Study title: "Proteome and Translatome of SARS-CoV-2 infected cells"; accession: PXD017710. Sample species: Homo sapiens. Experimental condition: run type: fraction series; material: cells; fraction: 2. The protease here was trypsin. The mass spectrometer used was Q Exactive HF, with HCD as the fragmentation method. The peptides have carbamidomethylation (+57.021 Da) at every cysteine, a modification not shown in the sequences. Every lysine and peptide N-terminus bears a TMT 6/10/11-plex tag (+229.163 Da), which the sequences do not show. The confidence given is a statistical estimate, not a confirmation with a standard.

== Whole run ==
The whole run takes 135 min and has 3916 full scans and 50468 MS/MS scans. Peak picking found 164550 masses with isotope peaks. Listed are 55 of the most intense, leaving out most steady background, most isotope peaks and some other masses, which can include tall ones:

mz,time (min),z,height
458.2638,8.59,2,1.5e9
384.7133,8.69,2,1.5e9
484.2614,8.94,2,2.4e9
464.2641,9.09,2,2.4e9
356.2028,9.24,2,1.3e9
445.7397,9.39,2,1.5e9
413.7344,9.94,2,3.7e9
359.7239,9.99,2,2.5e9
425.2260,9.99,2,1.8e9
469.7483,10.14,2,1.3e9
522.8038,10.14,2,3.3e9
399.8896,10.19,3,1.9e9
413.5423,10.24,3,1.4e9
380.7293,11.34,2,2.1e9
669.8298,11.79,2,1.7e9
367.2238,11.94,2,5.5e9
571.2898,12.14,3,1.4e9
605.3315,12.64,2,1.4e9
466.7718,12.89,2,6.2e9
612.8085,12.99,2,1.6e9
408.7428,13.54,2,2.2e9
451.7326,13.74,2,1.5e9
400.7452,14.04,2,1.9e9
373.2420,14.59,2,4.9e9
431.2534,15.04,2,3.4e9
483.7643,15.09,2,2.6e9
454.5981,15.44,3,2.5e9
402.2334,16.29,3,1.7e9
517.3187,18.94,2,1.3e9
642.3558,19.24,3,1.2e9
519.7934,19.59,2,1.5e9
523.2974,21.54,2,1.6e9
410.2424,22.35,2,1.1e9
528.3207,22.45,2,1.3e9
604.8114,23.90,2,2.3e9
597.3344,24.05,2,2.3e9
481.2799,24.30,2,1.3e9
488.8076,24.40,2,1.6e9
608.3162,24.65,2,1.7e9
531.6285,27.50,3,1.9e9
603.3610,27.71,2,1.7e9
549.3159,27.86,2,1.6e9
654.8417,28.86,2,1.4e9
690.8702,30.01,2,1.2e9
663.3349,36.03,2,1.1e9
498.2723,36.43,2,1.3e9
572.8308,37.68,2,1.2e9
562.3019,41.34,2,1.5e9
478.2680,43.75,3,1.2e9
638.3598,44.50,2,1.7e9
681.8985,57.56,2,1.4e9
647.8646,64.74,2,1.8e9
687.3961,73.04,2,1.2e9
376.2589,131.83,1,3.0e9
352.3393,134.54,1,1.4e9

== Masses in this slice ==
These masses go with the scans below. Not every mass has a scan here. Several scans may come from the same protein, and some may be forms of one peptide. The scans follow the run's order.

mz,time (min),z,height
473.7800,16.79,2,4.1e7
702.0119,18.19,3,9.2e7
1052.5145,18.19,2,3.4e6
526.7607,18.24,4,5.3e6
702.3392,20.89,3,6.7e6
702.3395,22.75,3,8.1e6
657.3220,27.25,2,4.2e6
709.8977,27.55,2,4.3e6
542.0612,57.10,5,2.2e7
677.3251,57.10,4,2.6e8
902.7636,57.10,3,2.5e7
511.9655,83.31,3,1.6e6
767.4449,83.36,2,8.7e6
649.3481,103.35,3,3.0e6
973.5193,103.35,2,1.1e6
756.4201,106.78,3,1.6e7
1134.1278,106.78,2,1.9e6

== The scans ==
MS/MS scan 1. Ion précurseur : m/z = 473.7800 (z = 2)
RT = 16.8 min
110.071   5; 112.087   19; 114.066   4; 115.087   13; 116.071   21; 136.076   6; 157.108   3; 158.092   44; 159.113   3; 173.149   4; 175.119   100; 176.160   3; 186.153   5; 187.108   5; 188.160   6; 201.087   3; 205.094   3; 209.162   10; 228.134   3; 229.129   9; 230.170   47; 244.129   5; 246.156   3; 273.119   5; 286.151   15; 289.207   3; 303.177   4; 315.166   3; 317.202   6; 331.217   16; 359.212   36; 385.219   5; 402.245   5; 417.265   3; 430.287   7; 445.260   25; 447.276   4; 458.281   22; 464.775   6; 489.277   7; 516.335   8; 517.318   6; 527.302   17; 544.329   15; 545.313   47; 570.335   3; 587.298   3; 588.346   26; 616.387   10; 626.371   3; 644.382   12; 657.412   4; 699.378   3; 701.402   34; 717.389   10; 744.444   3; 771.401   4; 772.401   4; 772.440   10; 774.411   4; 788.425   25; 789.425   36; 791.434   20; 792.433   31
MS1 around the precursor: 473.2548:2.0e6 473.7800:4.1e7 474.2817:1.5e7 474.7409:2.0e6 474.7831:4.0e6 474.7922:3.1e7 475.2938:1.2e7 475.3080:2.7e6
Top candidate: EVSVGAR (high)
Protein: RRP12-like protein (RRP12, Q5JTH9)
Fragment ions: 175.119 (y1) | 246.156 (y2) | 303.177 (y3) | 402.245 (y4) | 489.277 (y5) | 588.346 (y6) | 359.212 (b1) | 458.281 (b2) | 545.313 (b3) | 644.382 (b4) | 701.402 (b5) | 772.440 (b6) | 157.108 (y1-H2O) | 158.092 (y1-NH3) | 229.129 (y2-NH3) | 286.151 (y3-NH3) | 385.219 (y4-NH3) | 570.335 (y6-H2O) | 527.302 (b3-H2O) | 626.371 (b4-H2O) | 331.217 (a1) | 430.287 (a2) | 517.318 (a3) | 616.387 (a4) | 744.444 (a6) | 464.775 (precursor-H2O++) | 159.113 (internal VS-CO) | 187.108 (internal VS) | 228.134 (internal VGA) | 244.129 (internal SVG) | 315.166 (internal SVGA) | 112.087 (Imm-R-NH3) | 230.170 (cleaved tag)

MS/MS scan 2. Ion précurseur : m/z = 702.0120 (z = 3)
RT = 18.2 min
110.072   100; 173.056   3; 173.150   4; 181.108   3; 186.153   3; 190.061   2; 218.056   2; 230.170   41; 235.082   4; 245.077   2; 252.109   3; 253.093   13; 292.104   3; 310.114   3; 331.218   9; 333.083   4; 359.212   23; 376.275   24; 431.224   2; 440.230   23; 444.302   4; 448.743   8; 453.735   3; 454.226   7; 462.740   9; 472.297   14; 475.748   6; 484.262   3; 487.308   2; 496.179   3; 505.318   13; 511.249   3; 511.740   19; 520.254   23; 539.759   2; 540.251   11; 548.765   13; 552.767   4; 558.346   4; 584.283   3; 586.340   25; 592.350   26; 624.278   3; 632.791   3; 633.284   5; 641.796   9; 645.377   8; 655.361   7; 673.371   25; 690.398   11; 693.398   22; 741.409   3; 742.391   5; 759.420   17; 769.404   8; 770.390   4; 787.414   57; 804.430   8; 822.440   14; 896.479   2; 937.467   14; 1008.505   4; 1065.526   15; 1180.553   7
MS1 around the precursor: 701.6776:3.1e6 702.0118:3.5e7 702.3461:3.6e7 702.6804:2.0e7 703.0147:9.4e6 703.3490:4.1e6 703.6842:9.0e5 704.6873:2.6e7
Top candidate: ELNSNHDGADETSEK (high)
Protein: Isoform 2 of Protein SET (SET, Q01105-2)
Fragment ions: 376.275 (y1) | 505.318 (y2) | 592.350 (y3) | 693.398 (y4) | 822.440 (y5) | 937.467 (y6) | 1008.505 (y7) | 1065.526 (y8) | 1180.553 (y9) | 359.212 (b1) | 472.297 (b2) | 586.340 (b3) | 673.371 (b4) | 787.414 (b5) | 462.740 (b6++) | 520.254 (b7++) | 548.765 (b8++) | 584.283 (b9++) | 641.796 (b10++) | 487.308 (y2-H2O) | 804.430 (y5-H2O) | 655.361 (b4-H2O) | 769.404 (b5-H2O) | 770.390 (b5-NH3) | 453.735 (b6-H2O++) | 454.226 (b6-NH3++) | 511.249 (b7-H2O++) | 511.740 (b7-NH3++) | 539.759 (b8-H2O++) | 540.251 (b8-NH3++) | 632.791 (b10-H2O++) | 633.284 (b10-NH3++) | 331.218 (a1) | 444.302 (a2) | 558.346 (a3) | 645.377 (a4) | 759.420 (a5) | 173.056 (internal DG) | 245.077 (internal DE) | 252.109 (internal NH) | 253.093 (internal HD) | 310.114 (internal HDG) | 110.072 (Imm-H) | 230.170 (cleaved tag)

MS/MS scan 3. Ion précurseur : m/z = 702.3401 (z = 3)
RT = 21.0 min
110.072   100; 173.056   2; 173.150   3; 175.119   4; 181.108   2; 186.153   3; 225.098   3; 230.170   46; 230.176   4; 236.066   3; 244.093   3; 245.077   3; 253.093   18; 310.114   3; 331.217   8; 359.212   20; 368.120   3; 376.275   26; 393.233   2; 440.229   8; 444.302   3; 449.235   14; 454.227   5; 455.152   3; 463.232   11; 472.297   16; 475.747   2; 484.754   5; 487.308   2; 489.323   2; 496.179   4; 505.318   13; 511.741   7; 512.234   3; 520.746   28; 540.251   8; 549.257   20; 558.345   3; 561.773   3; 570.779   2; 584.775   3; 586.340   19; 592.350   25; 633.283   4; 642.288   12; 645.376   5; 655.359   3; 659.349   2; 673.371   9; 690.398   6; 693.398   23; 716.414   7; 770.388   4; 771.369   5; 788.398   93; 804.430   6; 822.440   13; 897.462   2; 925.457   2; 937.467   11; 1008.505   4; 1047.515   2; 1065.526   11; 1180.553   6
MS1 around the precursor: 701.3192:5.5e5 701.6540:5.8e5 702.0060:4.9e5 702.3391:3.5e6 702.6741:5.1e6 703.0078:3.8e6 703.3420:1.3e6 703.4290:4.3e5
Against scan 2, the neutral mass is about 0.98 Da heavier. The peaks in common include scan 2's y2, y3, y4, y5, y6, y7, y8 and y9. Shifted by that mass, divided by the ion's charge: that scan's b5 to 788.398, b6++ to 463.232, b7++ to 520.746, b8++ to 549.257, b9++ to 584.775.
Top candidate: ELNSN[Deamidated]HDGADETSEK (high)
Protein: Isoform 2 of Protein SET (SET, Q01105-2)
Fragment ions: 376.275 (y1) | 505.318 (y2) | 592.350 (y3) | 693.398 (y4) | 822.440 (y5) | 937.467 (y6) | 1008.505 (y7) | 1065.526 (y8) | 1180.553 (y9) | 359.212 (b1) | 472.297 (b2) | 586.340 (b3) | 673.371 (b4) | 788.398 (b5) | 925.457 (b6) | 463.232 (b6++) | 520.746 (b7++) | 549.257 (b8++) | 584.775 (b9++) | 642.288 (b10++) | 487.308 (y2-H2O) | 804.430 (y5-H2O) | 1047.515 (y8-H2O) | 655.359 (b4-H2O) | 770.388 (b5-H2O) | 771.369 (b5-NH3) | 454.227 (b6-H2O++) | 511.741 (b7-H2O++) | 512.234 (b7-NH3++) | 540.251 (b8-H2O++) | 633.283 (b10-H2O++) | 331.217 (a1) | 444.302 (a2) | 558.345 (a3) | 645.376 (a4) | 897.462 (a6) | 173.056 (internal DG) | 225.098 (internal N[Deamidated]H-CO) | 244.093 (internal DGA) | 245.077 (internal DE) | 253.093 (internal N[Deamidated]H) | 310.114 (internal HDG) | 368.120 (internal N[Deamidated]HD) | 455.152 (internal SN[Deamidated]HD) | 110.072 (Imm-H) | 230.170 (cleaved tag)

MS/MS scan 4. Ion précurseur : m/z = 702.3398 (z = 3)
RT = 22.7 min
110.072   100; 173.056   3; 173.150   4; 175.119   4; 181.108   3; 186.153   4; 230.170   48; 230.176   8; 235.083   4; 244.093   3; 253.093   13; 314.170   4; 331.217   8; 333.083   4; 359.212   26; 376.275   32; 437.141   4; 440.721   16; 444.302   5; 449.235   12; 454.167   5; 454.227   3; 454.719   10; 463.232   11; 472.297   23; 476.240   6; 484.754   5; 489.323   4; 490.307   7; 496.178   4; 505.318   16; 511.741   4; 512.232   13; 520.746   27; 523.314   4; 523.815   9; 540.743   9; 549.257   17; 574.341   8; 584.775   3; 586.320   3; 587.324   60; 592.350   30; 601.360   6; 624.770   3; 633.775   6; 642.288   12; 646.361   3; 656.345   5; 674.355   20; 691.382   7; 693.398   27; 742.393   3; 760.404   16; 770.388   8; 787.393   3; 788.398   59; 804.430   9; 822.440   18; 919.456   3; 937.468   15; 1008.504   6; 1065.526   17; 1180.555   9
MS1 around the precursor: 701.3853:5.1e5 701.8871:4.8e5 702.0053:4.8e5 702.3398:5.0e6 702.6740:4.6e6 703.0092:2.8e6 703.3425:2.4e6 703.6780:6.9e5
The same precursor as scan 3, but 2 min later. A modification may sit on another residue here, which would move the fragments between the two sites. Shared peaks include scan 3's y2, y3, y4, y5, y6, y7, y8 and y9.
Top candidate: ELN[Deamidated]SNHDGADETSEK (high)
Protein: Isoform 2 of Protein SET (SET, Q01105-2)
Fragment ions: 376.275 (y1) | 505.318 (y2) | 592.350 (y3) | 693.398 (y4) | 822.440 (y5) | 937.468 (y6) | 1008.504 (y7) | 1065.526 (y8) | 1180.555 (y9) | 359.212 (b1) | 472.297 (b2) | 587.324 (b3) | 674.355 (b4) | 788.398 (b5) | 463.232 (b6++) | 520.746 (b7++) | 549.257 (b8++) | 584.775 (b9++) | 642.288 (b10++) | 574.341 (y3-H2O) | 804.430 (y5-H2O) | 919.456 (y6-H2O) | 656.345 (b4-H2O) | 770.388 (b5-H2O) | 454.227 (b6-H2O++) | 454.719 (b6-NH3++) | 511.741 (b7-H2O++) | 512.232 (b7-NH3++) | 540.743 (b8-NH3++) | 633.775 (b10-NH3++) | 331.217 (a1) | 444.302 (a2) | 646.361 (a4) | 760.404 (a5) | 173.056 (internal DG) | 244.093 (internal DGA) | 253.093 (internal HD) | 454.167 (internal N[Deamidated]SNH) | 110.072 (Imm-H) | 230.170 (cleaved tag)

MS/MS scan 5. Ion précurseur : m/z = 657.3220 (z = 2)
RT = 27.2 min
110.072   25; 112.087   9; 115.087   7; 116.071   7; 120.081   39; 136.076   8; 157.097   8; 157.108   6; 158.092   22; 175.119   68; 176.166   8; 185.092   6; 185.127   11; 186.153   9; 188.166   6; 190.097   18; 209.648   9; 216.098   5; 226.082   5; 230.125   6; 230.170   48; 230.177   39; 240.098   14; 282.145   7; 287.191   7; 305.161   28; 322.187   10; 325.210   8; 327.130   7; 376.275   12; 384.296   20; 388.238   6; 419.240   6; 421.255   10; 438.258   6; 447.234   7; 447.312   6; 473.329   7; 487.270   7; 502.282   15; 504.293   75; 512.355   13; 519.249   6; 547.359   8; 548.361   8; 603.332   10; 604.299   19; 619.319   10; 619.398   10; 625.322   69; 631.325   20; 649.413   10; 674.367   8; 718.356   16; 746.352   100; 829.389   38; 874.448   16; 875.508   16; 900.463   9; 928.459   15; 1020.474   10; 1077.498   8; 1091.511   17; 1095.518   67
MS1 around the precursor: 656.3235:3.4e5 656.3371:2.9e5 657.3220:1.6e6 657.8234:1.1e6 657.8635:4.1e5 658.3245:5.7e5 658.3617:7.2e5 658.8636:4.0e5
Top candidate: GTNEDM[Oxidation]VFR (high)
Protein: EGF-like repeat and discoidin I-like domain-containing protein 3 (EDIL3, O43854)
Fragment ions: 175.119 (y1) | 322.187 (y2) | 421.255 (y3) | 287.191 (b1) | 388.238 (b2) | 502.282 (b3) | 631.325 (b4) | 746.352 (b5) | 157.108 (y1-H2O) | 158.092 (y1-NH3) | 305.161 (y2-NH3) | 504.293 (y4-CH4SO) | 619.319 (y5-CH4SO) | 829.389 (b6-CH4SO) | 928.459 (b7-CH4SO) | 603.332 (a4) | 718.356 (a5) | 625.322 (precursor-CH4SO++) | 112.087 (Imm-R-NH3) | 120.081 (Imm-F) | 230.170 (cleaved tag)

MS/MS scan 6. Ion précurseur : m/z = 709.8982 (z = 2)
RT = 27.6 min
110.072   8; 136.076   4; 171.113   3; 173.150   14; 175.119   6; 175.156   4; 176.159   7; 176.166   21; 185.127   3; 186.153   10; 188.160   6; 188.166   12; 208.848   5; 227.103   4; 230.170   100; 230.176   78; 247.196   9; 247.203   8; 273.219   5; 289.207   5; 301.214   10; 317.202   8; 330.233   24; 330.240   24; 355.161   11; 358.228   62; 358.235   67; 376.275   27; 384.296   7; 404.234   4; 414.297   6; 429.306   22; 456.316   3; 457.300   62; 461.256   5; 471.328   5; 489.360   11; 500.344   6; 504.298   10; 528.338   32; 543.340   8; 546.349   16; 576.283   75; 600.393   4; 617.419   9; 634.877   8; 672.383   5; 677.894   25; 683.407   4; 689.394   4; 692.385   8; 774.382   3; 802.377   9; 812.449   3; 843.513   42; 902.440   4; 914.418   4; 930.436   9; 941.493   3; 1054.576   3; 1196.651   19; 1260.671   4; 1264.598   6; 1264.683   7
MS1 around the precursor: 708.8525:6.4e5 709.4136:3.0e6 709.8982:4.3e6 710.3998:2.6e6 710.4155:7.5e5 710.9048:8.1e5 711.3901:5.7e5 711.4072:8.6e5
Top candidate: SSGDPEQIK (high)
Protein: Serine/threonine-protein kinase RIO2 (RIOK2, Q9BVS4)
Fragment ions: 376.275 (y1) | 489.360 (y2) | 617.419 (y3) | 843.513 (y5) | 317.202 (b1) | 404.234 (b2) | 461.256 (b3) | 576.283 (b4) | 802.377 (b6) | 930.436 (b7) | 600.393 (y3-NH3) | 289.207 (a1) | 774.382 (a6) | 902.440 (a7) | 355.161 (internal PEQ) | 230.170 (cleaved tag)

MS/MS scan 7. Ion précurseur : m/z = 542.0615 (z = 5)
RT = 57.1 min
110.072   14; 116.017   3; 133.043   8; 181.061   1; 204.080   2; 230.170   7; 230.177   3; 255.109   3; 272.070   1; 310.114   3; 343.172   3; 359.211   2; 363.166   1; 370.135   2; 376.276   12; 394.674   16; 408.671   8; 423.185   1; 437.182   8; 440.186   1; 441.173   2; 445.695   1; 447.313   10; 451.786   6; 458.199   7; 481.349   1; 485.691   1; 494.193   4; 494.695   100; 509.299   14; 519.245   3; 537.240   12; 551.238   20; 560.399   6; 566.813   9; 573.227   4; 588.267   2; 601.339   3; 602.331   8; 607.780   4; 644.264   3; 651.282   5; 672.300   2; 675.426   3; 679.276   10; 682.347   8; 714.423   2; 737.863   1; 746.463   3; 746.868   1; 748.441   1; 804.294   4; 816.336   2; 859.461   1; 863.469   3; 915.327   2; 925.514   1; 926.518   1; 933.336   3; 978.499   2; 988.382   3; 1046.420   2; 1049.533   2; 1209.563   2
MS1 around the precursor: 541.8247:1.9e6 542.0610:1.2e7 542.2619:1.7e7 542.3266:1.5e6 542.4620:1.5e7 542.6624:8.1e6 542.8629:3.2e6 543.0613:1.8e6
Top candidate: ECCHGDLLECADDRADLAK (high)
Protein: Albumin (ALB, P02769, Bos taurus), a common contaminant
Fragment ions: 376.276 (y1) | 447.313 (y2) | 560.399 (y3) | 675.426 (y4) | 746.463 (y5) | 451.786 (y6++) | 509.299 (y7++) | 566.813 (y8++) | 602.331 (y9++) | 682.347 (y10++) | 746.868 (y11++) | 359.211 (b1) | 519.245 (b2) | 679.276 (b3) | 816.336 (b4) | 408.671 (b4++) | 437.182 (b5++) | 988.382 (b6) | 494.695 (b6++) | 551.238 (b7++) | 607.780 (b8++) | 672.300 (b9++) | 737.863 (y11-H2O++) | 485.691 (b6-H2O++) | 651.282 (a3) | 310.114 (internal HGD) | 343.172 (internal DRA) | 458.199 (internal ADDR) | 110.072 (Imm-H) | 133.043 (Imm-C(cam)) | 230.170 (cleaved tag)

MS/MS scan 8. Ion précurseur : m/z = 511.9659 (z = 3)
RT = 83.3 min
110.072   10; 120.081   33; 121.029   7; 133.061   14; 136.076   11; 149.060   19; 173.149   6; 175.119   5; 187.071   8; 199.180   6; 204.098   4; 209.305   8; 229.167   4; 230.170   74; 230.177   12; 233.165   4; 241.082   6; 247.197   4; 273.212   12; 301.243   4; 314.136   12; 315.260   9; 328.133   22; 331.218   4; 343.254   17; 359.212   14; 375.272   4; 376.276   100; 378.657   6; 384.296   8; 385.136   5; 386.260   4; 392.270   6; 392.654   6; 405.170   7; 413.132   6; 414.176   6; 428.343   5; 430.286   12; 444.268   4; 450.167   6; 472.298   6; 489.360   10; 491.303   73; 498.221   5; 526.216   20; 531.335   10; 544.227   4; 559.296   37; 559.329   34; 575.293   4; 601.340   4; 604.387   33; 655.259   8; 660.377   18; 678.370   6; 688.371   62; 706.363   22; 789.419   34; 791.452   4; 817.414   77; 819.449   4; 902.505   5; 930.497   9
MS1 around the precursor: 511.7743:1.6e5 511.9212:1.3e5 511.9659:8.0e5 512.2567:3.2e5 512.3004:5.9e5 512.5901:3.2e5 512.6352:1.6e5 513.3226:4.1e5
Top candidate: LSEEELLDK (high)
Protein: Interferon-induced 35 kDa protein (IFI35, P80217)
Fragment ions: 376.276 (y1) | 491.303 (y2) | 604.387 (y3) | 343.254 (b1) | 430.286 (b2) | 559.329 (b3) | 688.371 (b4) | 817.414 (b5) | 930.497 (b6) | 315.260 (a1) | 531.335 (a3) | 660.377 (a4) | 789.419 (a5) | 902.505 (a6) | 230.170 (cleaved tag)

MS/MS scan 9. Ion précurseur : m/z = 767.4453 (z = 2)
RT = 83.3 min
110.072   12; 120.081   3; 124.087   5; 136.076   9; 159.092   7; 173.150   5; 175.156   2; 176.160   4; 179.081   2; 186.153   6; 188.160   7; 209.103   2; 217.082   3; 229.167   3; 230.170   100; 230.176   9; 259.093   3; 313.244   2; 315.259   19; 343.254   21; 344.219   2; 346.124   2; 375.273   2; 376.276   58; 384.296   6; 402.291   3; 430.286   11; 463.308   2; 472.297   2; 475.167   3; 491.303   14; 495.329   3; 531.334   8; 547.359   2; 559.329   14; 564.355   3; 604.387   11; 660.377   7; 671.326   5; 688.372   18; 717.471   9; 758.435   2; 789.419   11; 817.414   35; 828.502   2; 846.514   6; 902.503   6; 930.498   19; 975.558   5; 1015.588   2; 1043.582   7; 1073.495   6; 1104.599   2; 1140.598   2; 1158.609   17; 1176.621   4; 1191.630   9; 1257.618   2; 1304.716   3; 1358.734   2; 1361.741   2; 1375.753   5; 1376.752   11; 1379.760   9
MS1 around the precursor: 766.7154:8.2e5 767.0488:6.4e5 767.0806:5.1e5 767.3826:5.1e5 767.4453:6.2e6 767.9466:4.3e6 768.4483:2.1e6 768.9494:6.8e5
Same neutral mass as scan 8, in a different charge state and at about the same time. Recurring here: scan 8's b2, b3, b4, b5, b6, y1, y2 and y3.
Top candidate: LSEEELLDK (high)
Protein: Interferon-induced 35 kDa protein (IFI35, P80217)
Fragment ions: 376.276 (y1) | 491.303 (y2) | 604.387 (y3) | 717.471 (y4) | 846.514 (y5) | 975.558 (y6) | 1104.599 (y7) | 1191.630 (y8) | 343.254 (b1) | 430.286 (b2) | 559.329 (b3) | 688.372 (b4) | 817.414 (b5) | 930.498 (b6) | 1043.582 (b7) | 1158.609 (b8) | 828.502 (y5-H2O) | 1140.598 (b8-H2O) | 315.259 (a1) | 402.291 (a2) | 531.334 (a3) | 660.377 (a4) | 789.419 (a5) | 902.503 (a6) | 1015.588 (a7) | 758.435 (precursor-H2O++) | 217.082 (internal SE) | 259.093 (internal EE) | 346.124 (internal SEE) | 475.167 (internal SEEE) | 230.170 (cleaved tag)

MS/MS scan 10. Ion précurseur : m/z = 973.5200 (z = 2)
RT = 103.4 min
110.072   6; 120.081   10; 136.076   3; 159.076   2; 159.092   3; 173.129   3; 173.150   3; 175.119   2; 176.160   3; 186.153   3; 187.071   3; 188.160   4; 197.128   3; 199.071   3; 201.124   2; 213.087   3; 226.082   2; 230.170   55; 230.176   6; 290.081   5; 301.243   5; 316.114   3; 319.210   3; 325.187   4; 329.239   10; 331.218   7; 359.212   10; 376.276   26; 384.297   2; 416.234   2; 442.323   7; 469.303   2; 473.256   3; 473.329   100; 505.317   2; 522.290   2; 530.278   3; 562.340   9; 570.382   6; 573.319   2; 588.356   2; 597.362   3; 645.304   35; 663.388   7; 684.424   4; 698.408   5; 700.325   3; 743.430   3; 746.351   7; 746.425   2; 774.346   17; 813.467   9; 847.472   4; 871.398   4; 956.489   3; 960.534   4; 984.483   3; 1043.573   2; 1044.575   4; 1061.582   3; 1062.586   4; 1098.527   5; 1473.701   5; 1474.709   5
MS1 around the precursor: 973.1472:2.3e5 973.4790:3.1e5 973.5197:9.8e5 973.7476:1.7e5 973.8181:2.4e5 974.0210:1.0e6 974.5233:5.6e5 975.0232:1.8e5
Top candidate: EGGGDEPLNFLDPK (high)
Protein: RRP12-like protein (RRP12, Q5JTH9)
Fragment ions: 376.276 (y1) | 473.329 (y2) | 588.356 (y3) | 359.212 (b1) | 416.234 (b2) | 473.256 (b3) | 530.278 (b4) | 645.304 (b5) | 774.346 (b6) | 871.398 (b7) | 984.483 (b8) | 1098.527 (b9) | 1473.701 (b12) | 331.218 (a1) | 746.351 (a6) | 956.489 (a8) | 213.087 (internal DP) | 325.187 (internal PLN) | 120.081 (Imm-F) | 230.170 (cleaved tag) | 1474.709 (b12 isotope)
Likely also present: VIQNEFTVGEECELETM[Oxidation]TGEK, 3+, precursor 973.15. Ions: 442.323 (b2) | 505.317 (y2) | 562.340 (y3) | 570.382 (b3) | 663.388 (y4) | 684.424 (b4) | 813.467 (b5) | 960.534 (b6) | 1061.582 (b7)

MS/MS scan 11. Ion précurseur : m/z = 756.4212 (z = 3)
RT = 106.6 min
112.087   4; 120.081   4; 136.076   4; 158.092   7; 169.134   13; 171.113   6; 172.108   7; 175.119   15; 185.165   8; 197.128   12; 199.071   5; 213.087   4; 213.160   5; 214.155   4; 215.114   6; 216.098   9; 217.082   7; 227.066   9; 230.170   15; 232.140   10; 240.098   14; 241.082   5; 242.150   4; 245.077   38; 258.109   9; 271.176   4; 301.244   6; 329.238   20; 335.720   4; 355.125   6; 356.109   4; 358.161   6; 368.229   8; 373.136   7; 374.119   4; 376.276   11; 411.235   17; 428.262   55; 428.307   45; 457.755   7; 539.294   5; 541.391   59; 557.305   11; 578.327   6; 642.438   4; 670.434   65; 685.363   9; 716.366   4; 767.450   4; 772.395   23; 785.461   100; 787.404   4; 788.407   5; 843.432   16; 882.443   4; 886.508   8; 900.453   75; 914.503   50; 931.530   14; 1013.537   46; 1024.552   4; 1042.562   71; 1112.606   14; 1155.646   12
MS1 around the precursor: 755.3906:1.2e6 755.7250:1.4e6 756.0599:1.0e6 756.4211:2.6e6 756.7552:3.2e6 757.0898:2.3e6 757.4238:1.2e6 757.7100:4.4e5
Top candidate: VVIEDEQLVLGASQEPVGR (high)
Protein: Twinfilin-2 (TWF2, Q6IBS0)
Fragment ions: 175.119 (y1) | 232.140 (y2) | 428.262 (y4) | 557.305 (y5) | 685.363 (y6) | 772.395 (y7) | 843.432 (y8) | 900.453 (y9) | 1013.537 (y10) | 1112.606 (y11) | 329.238 (b1) | 428.307 (b2) | 541.391 (b3) | 670.434 (b4) | 785.461 (b5) | 914.503 (b6) | 1042.562 (b7) | 1155.646 (b8) | 158.092 (y1-NH3) | 215.114 (y2-NH3) | 411.235 (y4-NH3) | 539.294 (y5-H2O) | 882.443 (y9-H2O) | 767.450 (b5-H2O) | 1024.552 (b7-H2O) | 301.244 (a1) | 642.438 (a4) | 886.508 (a6) | 169.134 (internal PV-CO) | 171.113 (internal LG) | 185.165 (internal VI-CO) | 197.128 (internal PV) | 213.160 (internal VI) | 214.155 (internal QL-CO) | 216.098 (internal SQ) | 217.082 (internal ED-CO) | 227.066 (internal ED-H2O) | 240.098 (internal EQ-H2O) | 242.150 (internal QL) | 245.077 (internal ED) | 258.109 (internal EQ) | 355.125 (internal DEQ-H2O) | 356.109 (internal EDE-H2O) | 358.161 (internal IED) | 373.136 (internal DEQ) | 374.119 (internal EDE) | 112.087 (Imm-R-NH3) | 230.170 (cleaved tag)

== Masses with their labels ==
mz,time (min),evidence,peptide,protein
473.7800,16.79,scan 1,EVSVGAR,RRP12
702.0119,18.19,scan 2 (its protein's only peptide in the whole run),ELNSNHDGADETSEK,SET (rests on one peptide)
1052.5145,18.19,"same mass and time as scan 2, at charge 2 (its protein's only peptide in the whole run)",ELNSNHDGADETSEK,SET (rests on one peptide)
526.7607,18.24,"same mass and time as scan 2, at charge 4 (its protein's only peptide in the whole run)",ELNSNHDGADETSEK,SET (rests on one peptide)
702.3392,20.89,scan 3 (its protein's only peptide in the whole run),ELNSN[Deamidated]HDGADETSEK,SET (rests on one peptide)
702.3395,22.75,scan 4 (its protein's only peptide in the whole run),ELN[Deamidated]SNHDGADETSEK,SET (rests on one peptide)
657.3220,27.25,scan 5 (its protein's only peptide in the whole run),GTNEDM[Oxidation]VFR,EDIL3 (rests on one peptide)
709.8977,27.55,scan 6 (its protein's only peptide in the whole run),SSGDPEQIK,RIOK2 (rests on one peptide)
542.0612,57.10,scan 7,ECCHGDLLECADDRADLAK,"ALB of Bos taurus, a contaminant"
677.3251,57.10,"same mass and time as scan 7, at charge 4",ECCHGDLLECADDRADLAK,"ALB of Bos taurus, a contaminant"
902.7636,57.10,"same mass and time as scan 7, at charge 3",ECCHGDLLECADDRADLAK,"ALB of Bos taurus, a contaminant"
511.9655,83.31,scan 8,LSEEELLDK,IFI35
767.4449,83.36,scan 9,LSEEELLDK,IFI35
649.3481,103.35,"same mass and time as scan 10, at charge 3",EGGGDEPLNFLDPK,RRP12
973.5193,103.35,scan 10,EGGGDEPLNFLDPK,RRP12
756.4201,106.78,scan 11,VVIEDEQLVLGASQEPVGR,TWF2
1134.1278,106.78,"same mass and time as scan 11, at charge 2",VVIEDEQLVLGASQEPVGR,TWF2

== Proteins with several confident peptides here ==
- Scans 1 and 10: 2 peptides of RRP12-like protein (RRP12, Q5JTH9). These scans cover residues 868-874 and 1111-1124 of its 1297 residues.